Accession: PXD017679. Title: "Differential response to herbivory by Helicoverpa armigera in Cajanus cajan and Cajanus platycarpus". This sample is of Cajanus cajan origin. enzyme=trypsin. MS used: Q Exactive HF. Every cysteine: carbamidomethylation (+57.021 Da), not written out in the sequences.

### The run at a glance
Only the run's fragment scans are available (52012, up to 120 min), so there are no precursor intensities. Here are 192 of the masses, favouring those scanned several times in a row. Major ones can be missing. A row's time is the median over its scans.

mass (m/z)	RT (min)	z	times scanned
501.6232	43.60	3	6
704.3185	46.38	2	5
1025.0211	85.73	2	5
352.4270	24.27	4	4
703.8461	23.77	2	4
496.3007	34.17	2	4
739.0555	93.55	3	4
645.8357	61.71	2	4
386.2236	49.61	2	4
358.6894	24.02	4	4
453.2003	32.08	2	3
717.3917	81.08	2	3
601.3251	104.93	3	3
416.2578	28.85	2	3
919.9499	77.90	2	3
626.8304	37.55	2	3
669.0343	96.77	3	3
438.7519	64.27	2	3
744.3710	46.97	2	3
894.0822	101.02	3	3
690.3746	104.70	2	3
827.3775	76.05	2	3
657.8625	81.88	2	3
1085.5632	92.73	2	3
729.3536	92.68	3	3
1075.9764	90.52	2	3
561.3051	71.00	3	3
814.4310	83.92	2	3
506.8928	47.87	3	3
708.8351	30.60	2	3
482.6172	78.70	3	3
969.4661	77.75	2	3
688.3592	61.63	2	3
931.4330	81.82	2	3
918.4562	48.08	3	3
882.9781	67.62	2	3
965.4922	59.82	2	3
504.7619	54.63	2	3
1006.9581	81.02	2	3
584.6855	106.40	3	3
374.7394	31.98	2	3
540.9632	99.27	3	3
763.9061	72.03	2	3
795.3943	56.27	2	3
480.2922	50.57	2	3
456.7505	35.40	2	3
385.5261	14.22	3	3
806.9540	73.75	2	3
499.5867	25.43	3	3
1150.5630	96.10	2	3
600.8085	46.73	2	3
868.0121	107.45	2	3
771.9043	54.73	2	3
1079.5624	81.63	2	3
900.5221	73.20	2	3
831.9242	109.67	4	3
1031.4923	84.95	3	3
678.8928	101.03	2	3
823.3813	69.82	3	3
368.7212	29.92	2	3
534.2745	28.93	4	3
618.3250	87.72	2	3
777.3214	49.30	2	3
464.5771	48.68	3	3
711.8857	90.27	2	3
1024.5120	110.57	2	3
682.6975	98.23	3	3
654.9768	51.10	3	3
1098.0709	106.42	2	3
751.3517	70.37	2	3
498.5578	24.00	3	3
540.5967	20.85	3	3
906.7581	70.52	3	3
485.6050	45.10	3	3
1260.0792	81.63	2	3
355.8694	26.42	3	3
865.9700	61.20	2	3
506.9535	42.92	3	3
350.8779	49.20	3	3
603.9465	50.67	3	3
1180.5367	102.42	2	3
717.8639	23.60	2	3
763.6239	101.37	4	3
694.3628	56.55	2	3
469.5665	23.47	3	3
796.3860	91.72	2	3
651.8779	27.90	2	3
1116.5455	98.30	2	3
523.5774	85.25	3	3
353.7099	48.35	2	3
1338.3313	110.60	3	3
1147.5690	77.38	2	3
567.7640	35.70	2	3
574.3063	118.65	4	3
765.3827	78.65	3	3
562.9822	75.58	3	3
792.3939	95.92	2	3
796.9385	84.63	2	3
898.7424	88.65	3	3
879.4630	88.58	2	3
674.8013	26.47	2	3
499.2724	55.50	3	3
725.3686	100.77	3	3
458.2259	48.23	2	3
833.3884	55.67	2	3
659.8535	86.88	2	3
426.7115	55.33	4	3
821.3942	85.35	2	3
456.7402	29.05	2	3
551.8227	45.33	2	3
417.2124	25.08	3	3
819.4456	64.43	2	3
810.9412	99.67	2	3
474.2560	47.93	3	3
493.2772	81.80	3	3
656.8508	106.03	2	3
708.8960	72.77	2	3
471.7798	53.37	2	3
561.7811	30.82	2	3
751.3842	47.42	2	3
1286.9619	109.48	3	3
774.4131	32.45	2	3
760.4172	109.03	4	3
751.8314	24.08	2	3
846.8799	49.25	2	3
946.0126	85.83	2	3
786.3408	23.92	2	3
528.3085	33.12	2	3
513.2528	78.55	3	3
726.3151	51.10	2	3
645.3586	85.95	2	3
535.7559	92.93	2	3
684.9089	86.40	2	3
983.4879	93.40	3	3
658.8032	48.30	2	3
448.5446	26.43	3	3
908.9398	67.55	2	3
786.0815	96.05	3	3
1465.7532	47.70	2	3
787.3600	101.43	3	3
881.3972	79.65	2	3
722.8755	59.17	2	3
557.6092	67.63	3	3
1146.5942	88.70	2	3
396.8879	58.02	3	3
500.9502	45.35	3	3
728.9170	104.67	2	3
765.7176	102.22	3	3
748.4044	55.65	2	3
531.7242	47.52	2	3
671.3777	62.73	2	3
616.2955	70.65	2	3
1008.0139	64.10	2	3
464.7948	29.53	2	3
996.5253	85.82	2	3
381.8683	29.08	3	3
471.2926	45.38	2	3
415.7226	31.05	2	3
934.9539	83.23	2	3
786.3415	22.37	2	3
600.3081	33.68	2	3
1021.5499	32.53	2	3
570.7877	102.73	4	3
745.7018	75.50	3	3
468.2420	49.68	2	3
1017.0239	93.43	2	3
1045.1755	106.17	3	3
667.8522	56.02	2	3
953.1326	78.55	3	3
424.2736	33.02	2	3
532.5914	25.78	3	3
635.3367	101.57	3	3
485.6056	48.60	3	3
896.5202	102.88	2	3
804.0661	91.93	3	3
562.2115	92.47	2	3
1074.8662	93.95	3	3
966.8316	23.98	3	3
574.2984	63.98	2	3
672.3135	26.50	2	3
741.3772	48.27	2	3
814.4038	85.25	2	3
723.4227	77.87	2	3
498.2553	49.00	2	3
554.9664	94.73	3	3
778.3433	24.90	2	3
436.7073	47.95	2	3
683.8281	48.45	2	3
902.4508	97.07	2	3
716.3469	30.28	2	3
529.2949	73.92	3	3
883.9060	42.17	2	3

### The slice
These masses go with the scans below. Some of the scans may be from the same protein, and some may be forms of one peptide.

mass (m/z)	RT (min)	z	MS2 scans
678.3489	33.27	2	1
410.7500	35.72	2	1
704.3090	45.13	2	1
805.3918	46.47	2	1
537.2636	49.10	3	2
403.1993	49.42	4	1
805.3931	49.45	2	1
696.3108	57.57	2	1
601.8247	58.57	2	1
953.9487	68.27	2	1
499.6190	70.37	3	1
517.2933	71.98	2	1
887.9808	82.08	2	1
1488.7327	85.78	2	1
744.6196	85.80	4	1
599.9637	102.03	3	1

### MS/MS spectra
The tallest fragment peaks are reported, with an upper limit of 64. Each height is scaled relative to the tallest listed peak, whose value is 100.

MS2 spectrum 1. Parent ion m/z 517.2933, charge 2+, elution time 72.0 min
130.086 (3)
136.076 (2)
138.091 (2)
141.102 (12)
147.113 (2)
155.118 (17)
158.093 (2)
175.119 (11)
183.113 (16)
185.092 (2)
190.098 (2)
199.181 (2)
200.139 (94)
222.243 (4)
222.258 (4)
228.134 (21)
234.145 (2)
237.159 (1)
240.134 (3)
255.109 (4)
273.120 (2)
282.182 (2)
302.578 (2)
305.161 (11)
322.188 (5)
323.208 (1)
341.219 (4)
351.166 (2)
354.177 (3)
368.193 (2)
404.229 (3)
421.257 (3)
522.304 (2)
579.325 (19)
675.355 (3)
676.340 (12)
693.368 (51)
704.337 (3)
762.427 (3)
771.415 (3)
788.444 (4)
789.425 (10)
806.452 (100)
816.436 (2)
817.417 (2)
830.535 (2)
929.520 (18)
Shortlist:
- NILNGTVFR (confidence 99%)
From: Isocitrate dehydrogenase [NADP] (KK1_029958, A0A151S0R4)
Fragment matches: 158.09 y1-17, 175.12 y1, 200.14 a2, 228.13 b2, 255.11 int NGT-18, 273.12 int NGT, 305.16 y2-17, 322.19 y2, 323.21 b3-18, 341.22 b3, 404.23 y3-17, 421.26 y3, 522.30 y4, 579.33 y5, 675.36 y6-18, 676.34 y6-17, 693.37 y6, 788.44 y7-18, 789.43 y7-17, 806.45 y7

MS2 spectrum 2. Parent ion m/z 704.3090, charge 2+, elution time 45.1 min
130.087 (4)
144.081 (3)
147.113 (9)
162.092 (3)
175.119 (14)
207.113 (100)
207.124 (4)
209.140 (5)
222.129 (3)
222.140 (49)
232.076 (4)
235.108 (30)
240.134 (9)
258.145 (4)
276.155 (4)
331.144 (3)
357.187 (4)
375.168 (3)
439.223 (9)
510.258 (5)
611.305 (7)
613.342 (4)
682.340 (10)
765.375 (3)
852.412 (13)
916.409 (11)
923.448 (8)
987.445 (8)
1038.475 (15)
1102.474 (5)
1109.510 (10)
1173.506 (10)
Shortlist:
- SFADASM(ox)ATAYEK (confidence 99%)
From: Isocitrate dehydrogenase [NADP] (KK1_029958, A0A151S0R4)
Fragment matches: 130.09 y1-17, 147.11 y1, 207.11 a2, 235.11 b2, 258.15 y2-18, 276.16 y2, 439.22 y3, 510.26 y4, 611.31 y5, 682.34 y6, 765.38 y7-64, 852.41 y8-64, 916.41 y8, 923.45 y9-64, 987.45 y9, 1038.48 y10-64, 1102.47 y10, 1109.51 y11-64, 1173.51 y11

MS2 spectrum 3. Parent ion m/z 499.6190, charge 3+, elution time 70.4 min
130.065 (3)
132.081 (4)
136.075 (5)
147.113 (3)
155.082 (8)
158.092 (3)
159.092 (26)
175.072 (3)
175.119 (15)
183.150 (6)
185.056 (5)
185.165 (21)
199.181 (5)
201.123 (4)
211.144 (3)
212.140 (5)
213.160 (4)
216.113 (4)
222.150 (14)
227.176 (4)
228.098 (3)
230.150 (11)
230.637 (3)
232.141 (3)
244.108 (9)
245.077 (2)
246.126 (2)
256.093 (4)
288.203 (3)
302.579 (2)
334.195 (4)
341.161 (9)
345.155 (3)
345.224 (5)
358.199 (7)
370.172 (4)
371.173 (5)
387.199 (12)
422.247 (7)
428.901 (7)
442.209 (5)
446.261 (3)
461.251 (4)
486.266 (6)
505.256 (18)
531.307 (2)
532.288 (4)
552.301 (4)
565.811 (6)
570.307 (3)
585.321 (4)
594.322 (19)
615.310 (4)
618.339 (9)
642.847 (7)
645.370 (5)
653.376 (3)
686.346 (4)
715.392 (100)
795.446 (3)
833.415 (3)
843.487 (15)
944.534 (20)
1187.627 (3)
Shortlist:
- LVPGWTKPICIGR (confidence 99%)
From: Isocitrate dehydrogenase [NADP] (KK1_029958, A0A151S0R4)
Fragment matches: 155.08 int PG, 158.09 y1-17, 159.09 imm. W, 175.12 y1, 183.15 int PI-28, 185.17 a2, 211.14 int PI, 212.14 int TK-18, 213.16 b2, 216.11 int GW-28, 230.15 int TK, 232.14 y2, 244.11 int GW, 341.16 int PGW, 345.16 int GWT, 345.22 y3, 358.20 y6^2, 371.17 int PIC, 422.25 y7^2, 428.90 y11^3, 442.21 int PGWT, 505.26 y4, 565.81 y9^2, 570.31 int PGWTK, 585.32 y10-18^2, 594.32 y10^2, 618.34 y5, 642.85 y11^2, 715.39 y6, 843.49 y7, 944.53 y8, 1187.63 y10

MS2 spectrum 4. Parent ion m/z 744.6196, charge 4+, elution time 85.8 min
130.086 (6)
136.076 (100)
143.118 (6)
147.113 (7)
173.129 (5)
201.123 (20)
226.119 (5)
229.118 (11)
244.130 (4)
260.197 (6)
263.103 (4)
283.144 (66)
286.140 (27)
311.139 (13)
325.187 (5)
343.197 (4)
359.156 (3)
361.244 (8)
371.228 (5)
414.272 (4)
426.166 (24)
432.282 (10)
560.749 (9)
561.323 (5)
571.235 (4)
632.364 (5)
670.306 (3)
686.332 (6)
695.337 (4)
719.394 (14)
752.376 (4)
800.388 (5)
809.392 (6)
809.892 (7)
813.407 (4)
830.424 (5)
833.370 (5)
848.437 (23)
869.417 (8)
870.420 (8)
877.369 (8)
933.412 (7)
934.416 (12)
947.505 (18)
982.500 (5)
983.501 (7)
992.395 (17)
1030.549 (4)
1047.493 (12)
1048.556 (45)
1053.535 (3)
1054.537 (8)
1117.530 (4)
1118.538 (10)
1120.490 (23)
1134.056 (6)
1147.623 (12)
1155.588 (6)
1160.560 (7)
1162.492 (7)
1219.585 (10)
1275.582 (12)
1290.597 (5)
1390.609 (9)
Shortlist:
- YFDLGLPYRDETDDKVTVESAEATLK (confidence 99%)
From: Isocitrate dehydrogenase [NADP] (KK1_029958, A0A151S0R4)
Fragment matches: 130.09 y1-17, 136.08 imm. Y, 147.11 y1, 173.13 int VT-28, 201.12 int VT, 229.12 int DL, 244.13 int DK, 260.20 y2, 263.10 int FD, 283.14 a2, 286.14 int DLG, 311.14 b2, 343.20 int DKV, 359.16 int DDK, 361.24 y3, 414.27 y4-18, 426.17 b3, 432.28 y4, 561.32 y5, 632.36 y6, 719.39 y7, 830.42 y8-18, 848.44 y8, 947.51 y9, 1030.55 y10-18, 1048.56 y10, 1134.06 y20^2, 1147.62 y11

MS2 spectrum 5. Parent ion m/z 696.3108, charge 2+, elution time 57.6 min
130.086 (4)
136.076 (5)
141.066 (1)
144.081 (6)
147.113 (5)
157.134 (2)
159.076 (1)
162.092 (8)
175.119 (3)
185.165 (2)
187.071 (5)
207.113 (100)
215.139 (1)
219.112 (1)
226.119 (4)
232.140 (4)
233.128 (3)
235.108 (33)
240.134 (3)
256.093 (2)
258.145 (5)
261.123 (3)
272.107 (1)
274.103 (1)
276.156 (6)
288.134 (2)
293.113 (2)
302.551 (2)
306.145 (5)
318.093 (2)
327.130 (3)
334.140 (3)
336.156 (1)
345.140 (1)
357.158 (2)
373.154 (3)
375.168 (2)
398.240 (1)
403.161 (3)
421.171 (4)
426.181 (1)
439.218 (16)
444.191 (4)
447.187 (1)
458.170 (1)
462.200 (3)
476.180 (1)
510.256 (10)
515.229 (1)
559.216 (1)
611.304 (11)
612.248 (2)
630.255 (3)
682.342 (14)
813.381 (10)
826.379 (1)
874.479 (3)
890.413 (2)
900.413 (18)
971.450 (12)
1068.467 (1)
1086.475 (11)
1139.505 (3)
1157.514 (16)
Relative to scan 2, the neutral mass is about 16.00 Da lighter. Recurring here: scan 2's b2, y1, y2, y3, y4, y5 and y6. Moved by the same mass: that scan's y8 to 900.41, y9 to 971.45, y10 to 1086.48, y11 to 1157.51.
Shortlist:
- SFADASMATAYEK (confidence 99%)
From: Isocitrate dehydrogenase [NADP] (KK1_029958, A0A151S0R4)
Fragment matches: 130.09 y1-17, 136.08 imm. Y, 141.07 int AS-18, 147.11 y1, 159.08 int AS, 187.07 int AD, 207.11 a2, 219.11 int FA, 235.11 b2, 256.09 int DAS-18, 258.15 y2-18, 274.10 int DAS, 276.16 y2, 288.13 b3-18, 293.11 int YE, 306.15 b3, 334.14 int FAD, 336.16 int TAY, 345.14 int ADAS, 375.17 int MATA, 403.16 b4-18, 421.17 b4, 439.22 y3, 510.26 y4, 611.30 y5, 682.34 y6, 813.38 y7, 900.41 y8, 971.45 y9, 1068.47 y10-18, 1086.48 y10, 1139.51 y11-18, 1157.51 y11

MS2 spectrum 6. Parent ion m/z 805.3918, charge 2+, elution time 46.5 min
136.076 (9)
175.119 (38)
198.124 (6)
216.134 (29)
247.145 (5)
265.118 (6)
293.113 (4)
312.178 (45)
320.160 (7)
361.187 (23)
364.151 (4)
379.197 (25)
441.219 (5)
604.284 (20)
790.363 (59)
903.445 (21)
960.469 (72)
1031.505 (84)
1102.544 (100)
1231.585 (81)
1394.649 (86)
Shortlist:
- SKYEAAGIWYEHR (confidence 99%)
From: Isocitrate dehydrogenase [NADP] (KK1_029958, A0A151S0R4)
Fragment matches: 136.08 imm. Y, 175.12 y1, 198.12 b2-18, 216.13 b2, 265.12 int YE-28, 293.11 int YE, 312.18 y2, 361.19 b3-18, 364.15 int YEA, 379.20 b3, 441.22 y3, 604.28 y4, 790.36 y5, 903.45 y6, 960.47 y7, 1031.51 y8, 1102.54 y9, 1231.59 y10, 1394.65 y11

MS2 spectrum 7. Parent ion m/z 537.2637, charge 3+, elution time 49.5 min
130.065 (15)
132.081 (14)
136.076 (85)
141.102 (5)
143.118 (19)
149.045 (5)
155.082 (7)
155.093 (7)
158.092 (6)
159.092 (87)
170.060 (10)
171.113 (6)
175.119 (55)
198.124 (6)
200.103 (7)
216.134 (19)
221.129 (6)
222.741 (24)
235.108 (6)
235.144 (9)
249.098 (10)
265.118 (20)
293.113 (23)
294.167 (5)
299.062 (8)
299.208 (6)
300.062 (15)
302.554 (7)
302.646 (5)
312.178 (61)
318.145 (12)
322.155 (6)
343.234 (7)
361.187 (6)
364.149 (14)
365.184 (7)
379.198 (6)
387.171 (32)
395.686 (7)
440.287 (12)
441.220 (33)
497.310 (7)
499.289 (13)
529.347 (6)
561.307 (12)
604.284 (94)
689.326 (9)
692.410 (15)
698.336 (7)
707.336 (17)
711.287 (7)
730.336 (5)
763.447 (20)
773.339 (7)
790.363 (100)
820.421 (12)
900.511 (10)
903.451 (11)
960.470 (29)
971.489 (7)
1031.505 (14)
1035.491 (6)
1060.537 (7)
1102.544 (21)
Same neutral mass as scan 6, at another charge, but 3 min later. The peaks in common include that scan's y2, y3, y4, y5, y6, y7, y8 and y9.
Shortlist:
- SKYEAAGIWYEHR (confidence 99%)
From: Isocitrate dehydrogenase [NADP] (KK1_029958, A0A151S0R4)
Fragment matches: 136.08 imm. Y, 143.12 int GI-28, 158.09 y1-17, 159.09 imm. W, 171.11 int GI, 175.12 y1, 198.12 b2-18, 200.10 int AAG, 216.13 b2, 265.12 int YE-28, 293.11 int YE, 294.17 y2-18, 302.65 y4^2, 312.18 y2, 361.19 b3-18, 364.15 int YEA, 379.20 b3, 387.17 y5-17^2, 395.69 y5^2, 441.22 y3, 604.28 y4, 689.33 b7-18, 707.34 b7, 773.34 y5-17, 790.36 y5, 820.42 b8, 903.45 y6, 960.47 y7, 1031.51 y8, 1102.54 y9

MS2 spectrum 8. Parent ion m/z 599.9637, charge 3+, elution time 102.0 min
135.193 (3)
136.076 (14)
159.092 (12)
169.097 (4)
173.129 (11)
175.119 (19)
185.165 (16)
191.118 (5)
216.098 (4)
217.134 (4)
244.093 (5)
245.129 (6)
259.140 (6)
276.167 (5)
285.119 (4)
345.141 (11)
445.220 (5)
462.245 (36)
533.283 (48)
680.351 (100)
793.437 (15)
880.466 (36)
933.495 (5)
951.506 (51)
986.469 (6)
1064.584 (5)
Shortlist:
- GGETSTNSIASIFAWTR (confidence 99%)
From: Isocitrate dehydrogenase [NADP] (KK1_029958, A0A151S0R4)
Fragment matches: 159.09 imm. W, 175.12 y1, 216.10 a3, 244.09 b3, 259.14 y2-17, 276.17 y2, 345.14 b4, 445.22 y3-17, 462.25 y3, 533.28 y4, 680.35 y5, 793.44 y6, 880.47 y7, 933.50 y8-18, 951.51 y8, 1064.58 y9

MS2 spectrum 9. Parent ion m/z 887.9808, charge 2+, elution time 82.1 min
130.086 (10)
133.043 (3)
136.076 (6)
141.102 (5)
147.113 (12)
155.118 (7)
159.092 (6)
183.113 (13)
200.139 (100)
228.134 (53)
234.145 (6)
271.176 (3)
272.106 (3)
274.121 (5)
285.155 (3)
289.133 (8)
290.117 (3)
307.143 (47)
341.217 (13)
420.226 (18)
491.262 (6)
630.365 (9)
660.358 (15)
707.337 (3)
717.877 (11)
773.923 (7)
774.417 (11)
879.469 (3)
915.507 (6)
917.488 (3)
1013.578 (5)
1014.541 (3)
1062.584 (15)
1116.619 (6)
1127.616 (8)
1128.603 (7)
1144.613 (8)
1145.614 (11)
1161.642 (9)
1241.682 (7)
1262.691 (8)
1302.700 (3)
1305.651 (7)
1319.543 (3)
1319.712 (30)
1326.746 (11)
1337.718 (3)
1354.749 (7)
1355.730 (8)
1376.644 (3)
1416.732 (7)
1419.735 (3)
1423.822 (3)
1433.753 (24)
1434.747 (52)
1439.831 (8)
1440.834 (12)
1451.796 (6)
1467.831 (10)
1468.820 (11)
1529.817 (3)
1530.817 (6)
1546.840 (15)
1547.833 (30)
Against scan 1, this peptide measures about 741.38 Da heavier. The peaks in common include scan 1's b2 and b3. Moved by the same mass: that scan's y6 to 1434.75 (y12 here), y7 to 1547.83 (y13 here).
Shortlist:
- NILN(deam)GTVFREPILCK (confidence 98%)
From: Isocitrate dehydrogenase [NADP] (KK1_029958, A0A151S0R4)
Fragment matches: 130.09 y1-17, 133.04 imm. C(cam), 147.11 y1, 200.14 a2, 228.13 b2, 274.12 int LC, 289.13 y2-18, 290.12 y2-17, 307.14 y2, 341.22 b3, 420.23 y3, 630.37 y5, 660.36 y11^2, 717.88 y12^2, 774.42 y13^2, 879.47 parent-17^2, 915.51 y7, 1062.58 y8, 1144.61 y9-17, 1145.61 y9-17 M+1, 1161.64 y9, 1262.69 y10, 1302.70 y11-17, 1319.71 y11, 1337.72 b12-18, 1355.73 b12, 1416.73 y12-18, 1434.75 y12, 1451.80 b13-17, 1468.82 b13, 1529.82 y13-18, 1547.83 y13

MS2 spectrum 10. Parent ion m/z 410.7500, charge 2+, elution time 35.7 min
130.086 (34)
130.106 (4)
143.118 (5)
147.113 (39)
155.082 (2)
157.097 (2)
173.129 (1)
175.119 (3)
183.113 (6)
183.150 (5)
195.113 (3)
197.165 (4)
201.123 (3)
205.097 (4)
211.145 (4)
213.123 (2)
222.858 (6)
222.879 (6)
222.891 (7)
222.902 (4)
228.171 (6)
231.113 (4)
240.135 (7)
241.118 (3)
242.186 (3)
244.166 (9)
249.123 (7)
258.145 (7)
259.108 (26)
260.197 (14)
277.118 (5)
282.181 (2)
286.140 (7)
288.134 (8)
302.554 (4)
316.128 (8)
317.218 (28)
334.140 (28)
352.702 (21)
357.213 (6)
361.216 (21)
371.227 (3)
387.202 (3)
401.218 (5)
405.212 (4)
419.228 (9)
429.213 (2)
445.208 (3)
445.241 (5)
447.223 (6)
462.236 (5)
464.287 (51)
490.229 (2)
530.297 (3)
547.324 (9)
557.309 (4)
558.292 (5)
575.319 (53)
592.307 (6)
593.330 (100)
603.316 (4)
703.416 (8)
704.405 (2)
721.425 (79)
Shortlist:
- VKEFGLK (confidence 99%)
From: Isocitrate dehydrogenase [NADP] (KK1_029958, A0A151S0R4)
Fragment matches: 130.09 y1-17, 147.11 y1, 205.10 int FG, 211.15 b2-17, 228.17 b2, 240.14 int KE-18, 242.19 y2-18, 249.12 int EF-28, 258.15 int KE, 259.11 int EF-18, 260.20 y2, 277.12 int EF, 316.13 int EFG-18, 317.22 y3, 334.14 int EFG, 352.70 y6-17^2, 357.21 b3, 361.22 y6^2, 387.20 int KEF-18, 405.21 int KEF, 447.22 int EFGL, 462.24 int KEFG, 464.29 y4, 575.32 y5-18, 593.33 y5, 703.42 y6-18, 704.41 y6-17, 721.43 y6

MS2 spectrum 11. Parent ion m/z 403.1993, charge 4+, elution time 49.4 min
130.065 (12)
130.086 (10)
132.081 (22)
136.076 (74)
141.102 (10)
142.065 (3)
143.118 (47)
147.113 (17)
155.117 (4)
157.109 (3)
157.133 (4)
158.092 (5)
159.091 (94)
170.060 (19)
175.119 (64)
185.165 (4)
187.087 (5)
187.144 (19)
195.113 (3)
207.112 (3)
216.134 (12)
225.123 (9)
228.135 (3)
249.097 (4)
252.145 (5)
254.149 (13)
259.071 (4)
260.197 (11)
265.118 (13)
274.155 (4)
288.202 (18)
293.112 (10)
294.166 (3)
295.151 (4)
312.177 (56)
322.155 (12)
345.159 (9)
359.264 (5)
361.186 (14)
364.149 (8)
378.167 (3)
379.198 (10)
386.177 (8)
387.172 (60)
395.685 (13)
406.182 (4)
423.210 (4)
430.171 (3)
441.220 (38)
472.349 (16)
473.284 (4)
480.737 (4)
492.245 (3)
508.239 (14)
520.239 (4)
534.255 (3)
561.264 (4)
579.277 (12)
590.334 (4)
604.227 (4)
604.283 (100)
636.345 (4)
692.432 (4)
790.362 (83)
Same neutral mass as scan 6, in a different charge state, but 3 min later. The peaks in common include scan 6's b2, b3, y1, y2, y3, y4 and y5.
Shortlist:
- SKYEAAGIWYEHR (confidence 99%)
From: Isocitrate dehydrogenase [NADP] (KK1_029958, A0A151S0R4)
Fragment matches: 136.08 imm. Y, 157.11 y1-18, 158.09 y1-17, 159.09 imm. W, 175.12 y1, 216.13 b2, 265.12 int YE-28, 293.11 int YE, 294.17 y2-18, 295.15 y2-17, 312.18 y2, 361.19 b3-18, 364.15 int YEA, 379.20 b3, 387.17 y5-17^2, 395.69 y5^2, 423.21 y3-18, 430.17 int YEH, 441.22 y3, 480.74 y7^2, 492.25 int KYEA, 508.24 b4, 561.26 b5-18, 579.28 b5, 604.28 y4, 790.36 y5

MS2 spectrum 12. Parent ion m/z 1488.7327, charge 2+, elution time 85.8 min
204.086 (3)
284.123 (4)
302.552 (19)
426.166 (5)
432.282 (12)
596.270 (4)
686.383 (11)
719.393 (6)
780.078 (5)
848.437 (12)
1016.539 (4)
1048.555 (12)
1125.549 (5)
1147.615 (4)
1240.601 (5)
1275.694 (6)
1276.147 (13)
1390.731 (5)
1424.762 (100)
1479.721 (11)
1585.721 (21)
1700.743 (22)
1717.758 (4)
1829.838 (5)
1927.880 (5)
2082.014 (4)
Shortlist:
- YFDLGLPYRDETDDKVTVESAEATLK picked at isotope +1 (confidence 90%)
From: Isocitrate dehydrogenase [NADP] (KK1_029958, A0A151S0R4)
Fragment matches: 426.17 b3, 432.28 y4, 596.27 b5, 719.39 y7, 848.44 y8, 1048.56 y10, 1125.55 y20-17^2, 1147.62 y11, 1240.60 b10, 1390.73 y13, 1479.72 parent-17^2, 1585.72 b13, 1700.74 b14

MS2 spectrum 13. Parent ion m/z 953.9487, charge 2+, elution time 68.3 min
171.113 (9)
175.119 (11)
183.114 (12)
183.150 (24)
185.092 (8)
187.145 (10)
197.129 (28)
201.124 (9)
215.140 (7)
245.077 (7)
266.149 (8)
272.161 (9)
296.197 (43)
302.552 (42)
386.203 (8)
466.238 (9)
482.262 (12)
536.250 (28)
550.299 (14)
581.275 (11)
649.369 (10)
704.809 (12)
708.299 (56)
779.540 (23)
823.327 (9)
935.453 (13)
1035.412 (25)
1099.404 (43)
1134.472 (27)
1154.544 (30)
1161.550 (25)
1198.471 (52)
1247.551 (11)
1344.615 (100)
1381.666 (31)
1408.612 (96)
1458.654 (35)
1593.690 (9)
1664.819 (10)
Shortlist:
- ITVANPIVEM(ox)DGDEMTR (confidence 99%)
From: Isocitrate dehydrogenase [NADP] (KK1_029958, A0A151S0R4)
Fragment matches: 171.11 int VA, 175.12 y1, 183.11 int TV-18, 187.15 a2, 197.13 b2-18, 201.12 int TV, 215.14 b2, 245.08 int DE, 272.16 int TVA, 296.20 b3-18, 386.20 int TVAN, 482.26 b5-17, 536.25 y4, 704.81 y12^2, 708.30 y6, 823.33 y7, 1035.41 y9-64, 1099.40 y9, 1134.47 y10-64, 1198.47 y10, 1247.55 y11-64, 1344.62 y12-64, 1408.61 y12, 1458.65 y13-64, 1593.69 y14

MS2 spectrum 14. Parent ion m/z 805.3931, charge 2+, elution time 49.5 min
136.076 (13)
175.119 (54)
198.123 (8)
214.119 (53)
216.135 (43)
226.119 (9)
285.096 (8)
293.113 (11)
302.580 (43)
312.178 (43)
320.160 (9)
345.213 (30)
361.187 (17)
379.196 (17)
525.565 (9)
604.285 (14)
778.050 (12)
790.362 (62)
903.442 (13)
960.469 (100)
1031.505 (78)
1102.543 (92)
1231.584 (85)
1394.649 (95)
The same neutral mass as scan 7, at another charge and at about the same time. The peaks in common include scan 7's y1, y2, y4, y5, y6, y7, y8 and y9.
Shortlist:
- SKYEAAGIWYEHR (confidence 99%)
From: Isocitrate dehydrogenase [NADP] (KK1_029958, A0A151S0R4)
Fragment matches: 136.08 imm. Y, 175.12 y1, 198.12 b2-18, 216.14 b2, 293.11 int YE, 312.18 y2, 361.19 b3-18, 379.20 b3, 604.29 y4, 790.36 y5, 903.44 y6, 960.47 y7, 1031.51 y8, 1102.54 y9, 1231.58 y10, 1394.65 y11

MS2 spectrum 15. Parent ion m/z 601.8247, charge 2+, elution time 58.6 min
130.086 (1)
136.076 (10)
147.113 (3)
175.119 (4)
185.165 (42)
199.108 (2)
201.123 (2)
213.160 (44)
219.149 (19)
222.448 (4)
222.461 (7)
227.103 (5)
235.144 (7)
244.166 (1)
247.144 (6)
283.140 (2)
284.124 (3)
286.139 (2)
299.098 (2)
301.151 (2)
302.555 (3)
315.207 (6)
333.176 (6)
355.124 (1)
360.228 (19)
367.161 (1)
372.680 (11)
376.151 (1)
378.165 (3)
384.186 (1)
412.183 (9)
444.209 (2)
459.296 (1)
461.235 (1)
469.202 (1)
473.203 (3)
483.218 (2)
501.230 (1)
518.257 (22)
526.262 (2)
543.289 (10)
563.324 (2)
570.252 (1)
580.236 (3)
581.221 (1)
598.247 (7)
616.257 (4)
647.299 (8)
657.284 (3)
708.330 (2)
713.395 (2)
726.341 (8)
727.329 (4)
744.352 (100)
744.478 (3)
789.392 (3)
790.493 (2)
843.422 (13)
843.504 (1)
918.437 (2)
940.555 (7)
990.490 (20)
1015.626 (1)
Shortlist:
- LVFVPEGQGEK (confidence 99%)
From: Isocitrate dehydrogenase [NADP] (KK1_029958, A0A151S0R4)
Fragment matches: 130.09 y1-17, 147.11 y1, 185.17 a2, 199.11 int PE-28, 213.16 b2, 219.15 int VF-28, 227.10 int PE, 247.14 int VF, 284.12 int PEG, 333.18 y3, 360.23 b3, 372.68 y7^2, 412.18 int PEGQ, 444.21 y4-17, 459.30 b4, 461.24 y4, 469.20 int PEGQG, 501.23 y5-17, 518.26 y5, 598.25 int PEGQGE, 647.30 y6, 726.34 y7-18, 727.33 y7-17, 744.35 y7, 843.42 y8, 990.49 y9

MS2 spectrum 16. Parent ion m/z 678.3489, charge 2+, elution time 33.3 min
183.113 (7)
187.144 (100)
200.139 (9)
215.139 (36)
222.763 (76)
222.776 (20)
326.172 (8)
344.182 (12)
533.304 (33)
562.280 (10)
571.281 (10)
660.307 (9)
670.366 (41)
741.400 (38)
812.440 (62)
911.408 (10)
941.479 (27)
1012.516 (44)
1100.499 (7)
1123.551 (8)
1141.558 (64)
Shortlist:
- TLEAEAAHGTVTR (confidence 50%)
- TIEAEAAHGTVTR (confidence 50%)
The I/L forms fit the peaks equally well.
From: Isocitrate dehydrogenase [NADP] (KK1_029958, A0A151S0R4)
Fragment matches (top candidate): 187.14 a2, 215.14 b2, 326.17 b3-18, 344.18 b3, 533.30 y5, 562.28 y11-18^2, 571.28 y11^2, 670.37 y6, 741.40 y7, 812.44 y8, 941.48 y9, 1012.52 y10, 1123.55 y11-18, 1141.56 y11

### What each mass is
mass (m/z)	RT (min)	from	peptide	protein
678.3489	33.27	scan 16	TLEAEAAHGTVTR (I or L uncertain)	Isocitrate dehydrogenase [NADP] (A0A151S0R4)
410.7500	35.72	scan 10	VKEFGLK	Isocitrate dehydrogenase [NADP] (A0A151S0R4)
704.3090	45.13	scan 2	SFADASM(ox)ATAYEK	Isocitrate dehydrogenase [NADP] (A0A151S0R4)
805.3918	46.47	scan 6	SKYEAAGIWYEHR	Isocitrate dehydrogenase [NADP] (A0A151S0R4)
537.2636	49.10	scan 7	SKYEAAGIWYEHR	Isocitrate dehydrogenase [NADP] (A0A151S0R4)
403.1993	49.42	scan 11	SKYEAAGIWYEHR	Isocitrate dehydrogenase [NADP] (A0A151S0R4)
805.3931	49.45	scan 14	SKYEAAGIWYEHR	Isocitrate dehydrogenase [NADP] (A0A151S0R4)
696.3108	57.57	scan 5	SFADASMATAYEK	Isocitrate dehydrogenase [NADP] (A0A151S0R4)
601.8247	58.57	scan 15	LVFVPEGQGEK	Isocitrate dehydrogenase [NADP] (A0A151S0R4)
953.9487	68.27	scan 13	ITVANPIVEM(ox)DGDEMTR	Isocitrate dehydrogenase [NADP] (A0A151S0R4)
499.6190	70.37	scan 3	LVPGWTKPICIGR	Isocitrate dehydrogenase [NADP] (A0A151S0R4)
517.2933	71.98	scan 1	NILNGTVFR	Isocitrate dehydrogenase [NADP] (A0A151S0R4)
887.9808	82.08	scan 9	NILN(deam)GTVFREPILCK	Isocitrate dehydrogenase [NADP] (A0A151S0R4)
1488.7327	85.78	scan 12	YFDLGLPYRDETDDKVTVESAEATLK picked at isotope +1	Isocitrate dehydrogenase [NADP] (A0A151S0R4)
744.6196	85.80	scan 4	YFDLGLPYRDETDDKVTVESAEATLK	Isocitrate dehydrogenase [NADP] (A0A151S0R4)
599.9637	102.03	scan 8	GGETSTNSIASIFAWTR	Isocitrate dehydrogenase [NADP] (A0A151S0R4)

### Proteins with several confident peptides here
- Scans 1, 2, 3, 4, 5, 6, 7, 8, 9, 10, 11, 12, 13, 14, 15 and 16: 11 peptides of Isocitrate dehydrogenase [NADP] (KK1_029958, A0A151S0R4). These scans cover residues 6-22, 43-68, 85-91, 103-117, 122-134, 156-166, 193-205, 239-251, 304-316 and 324-340 of its 413 residues.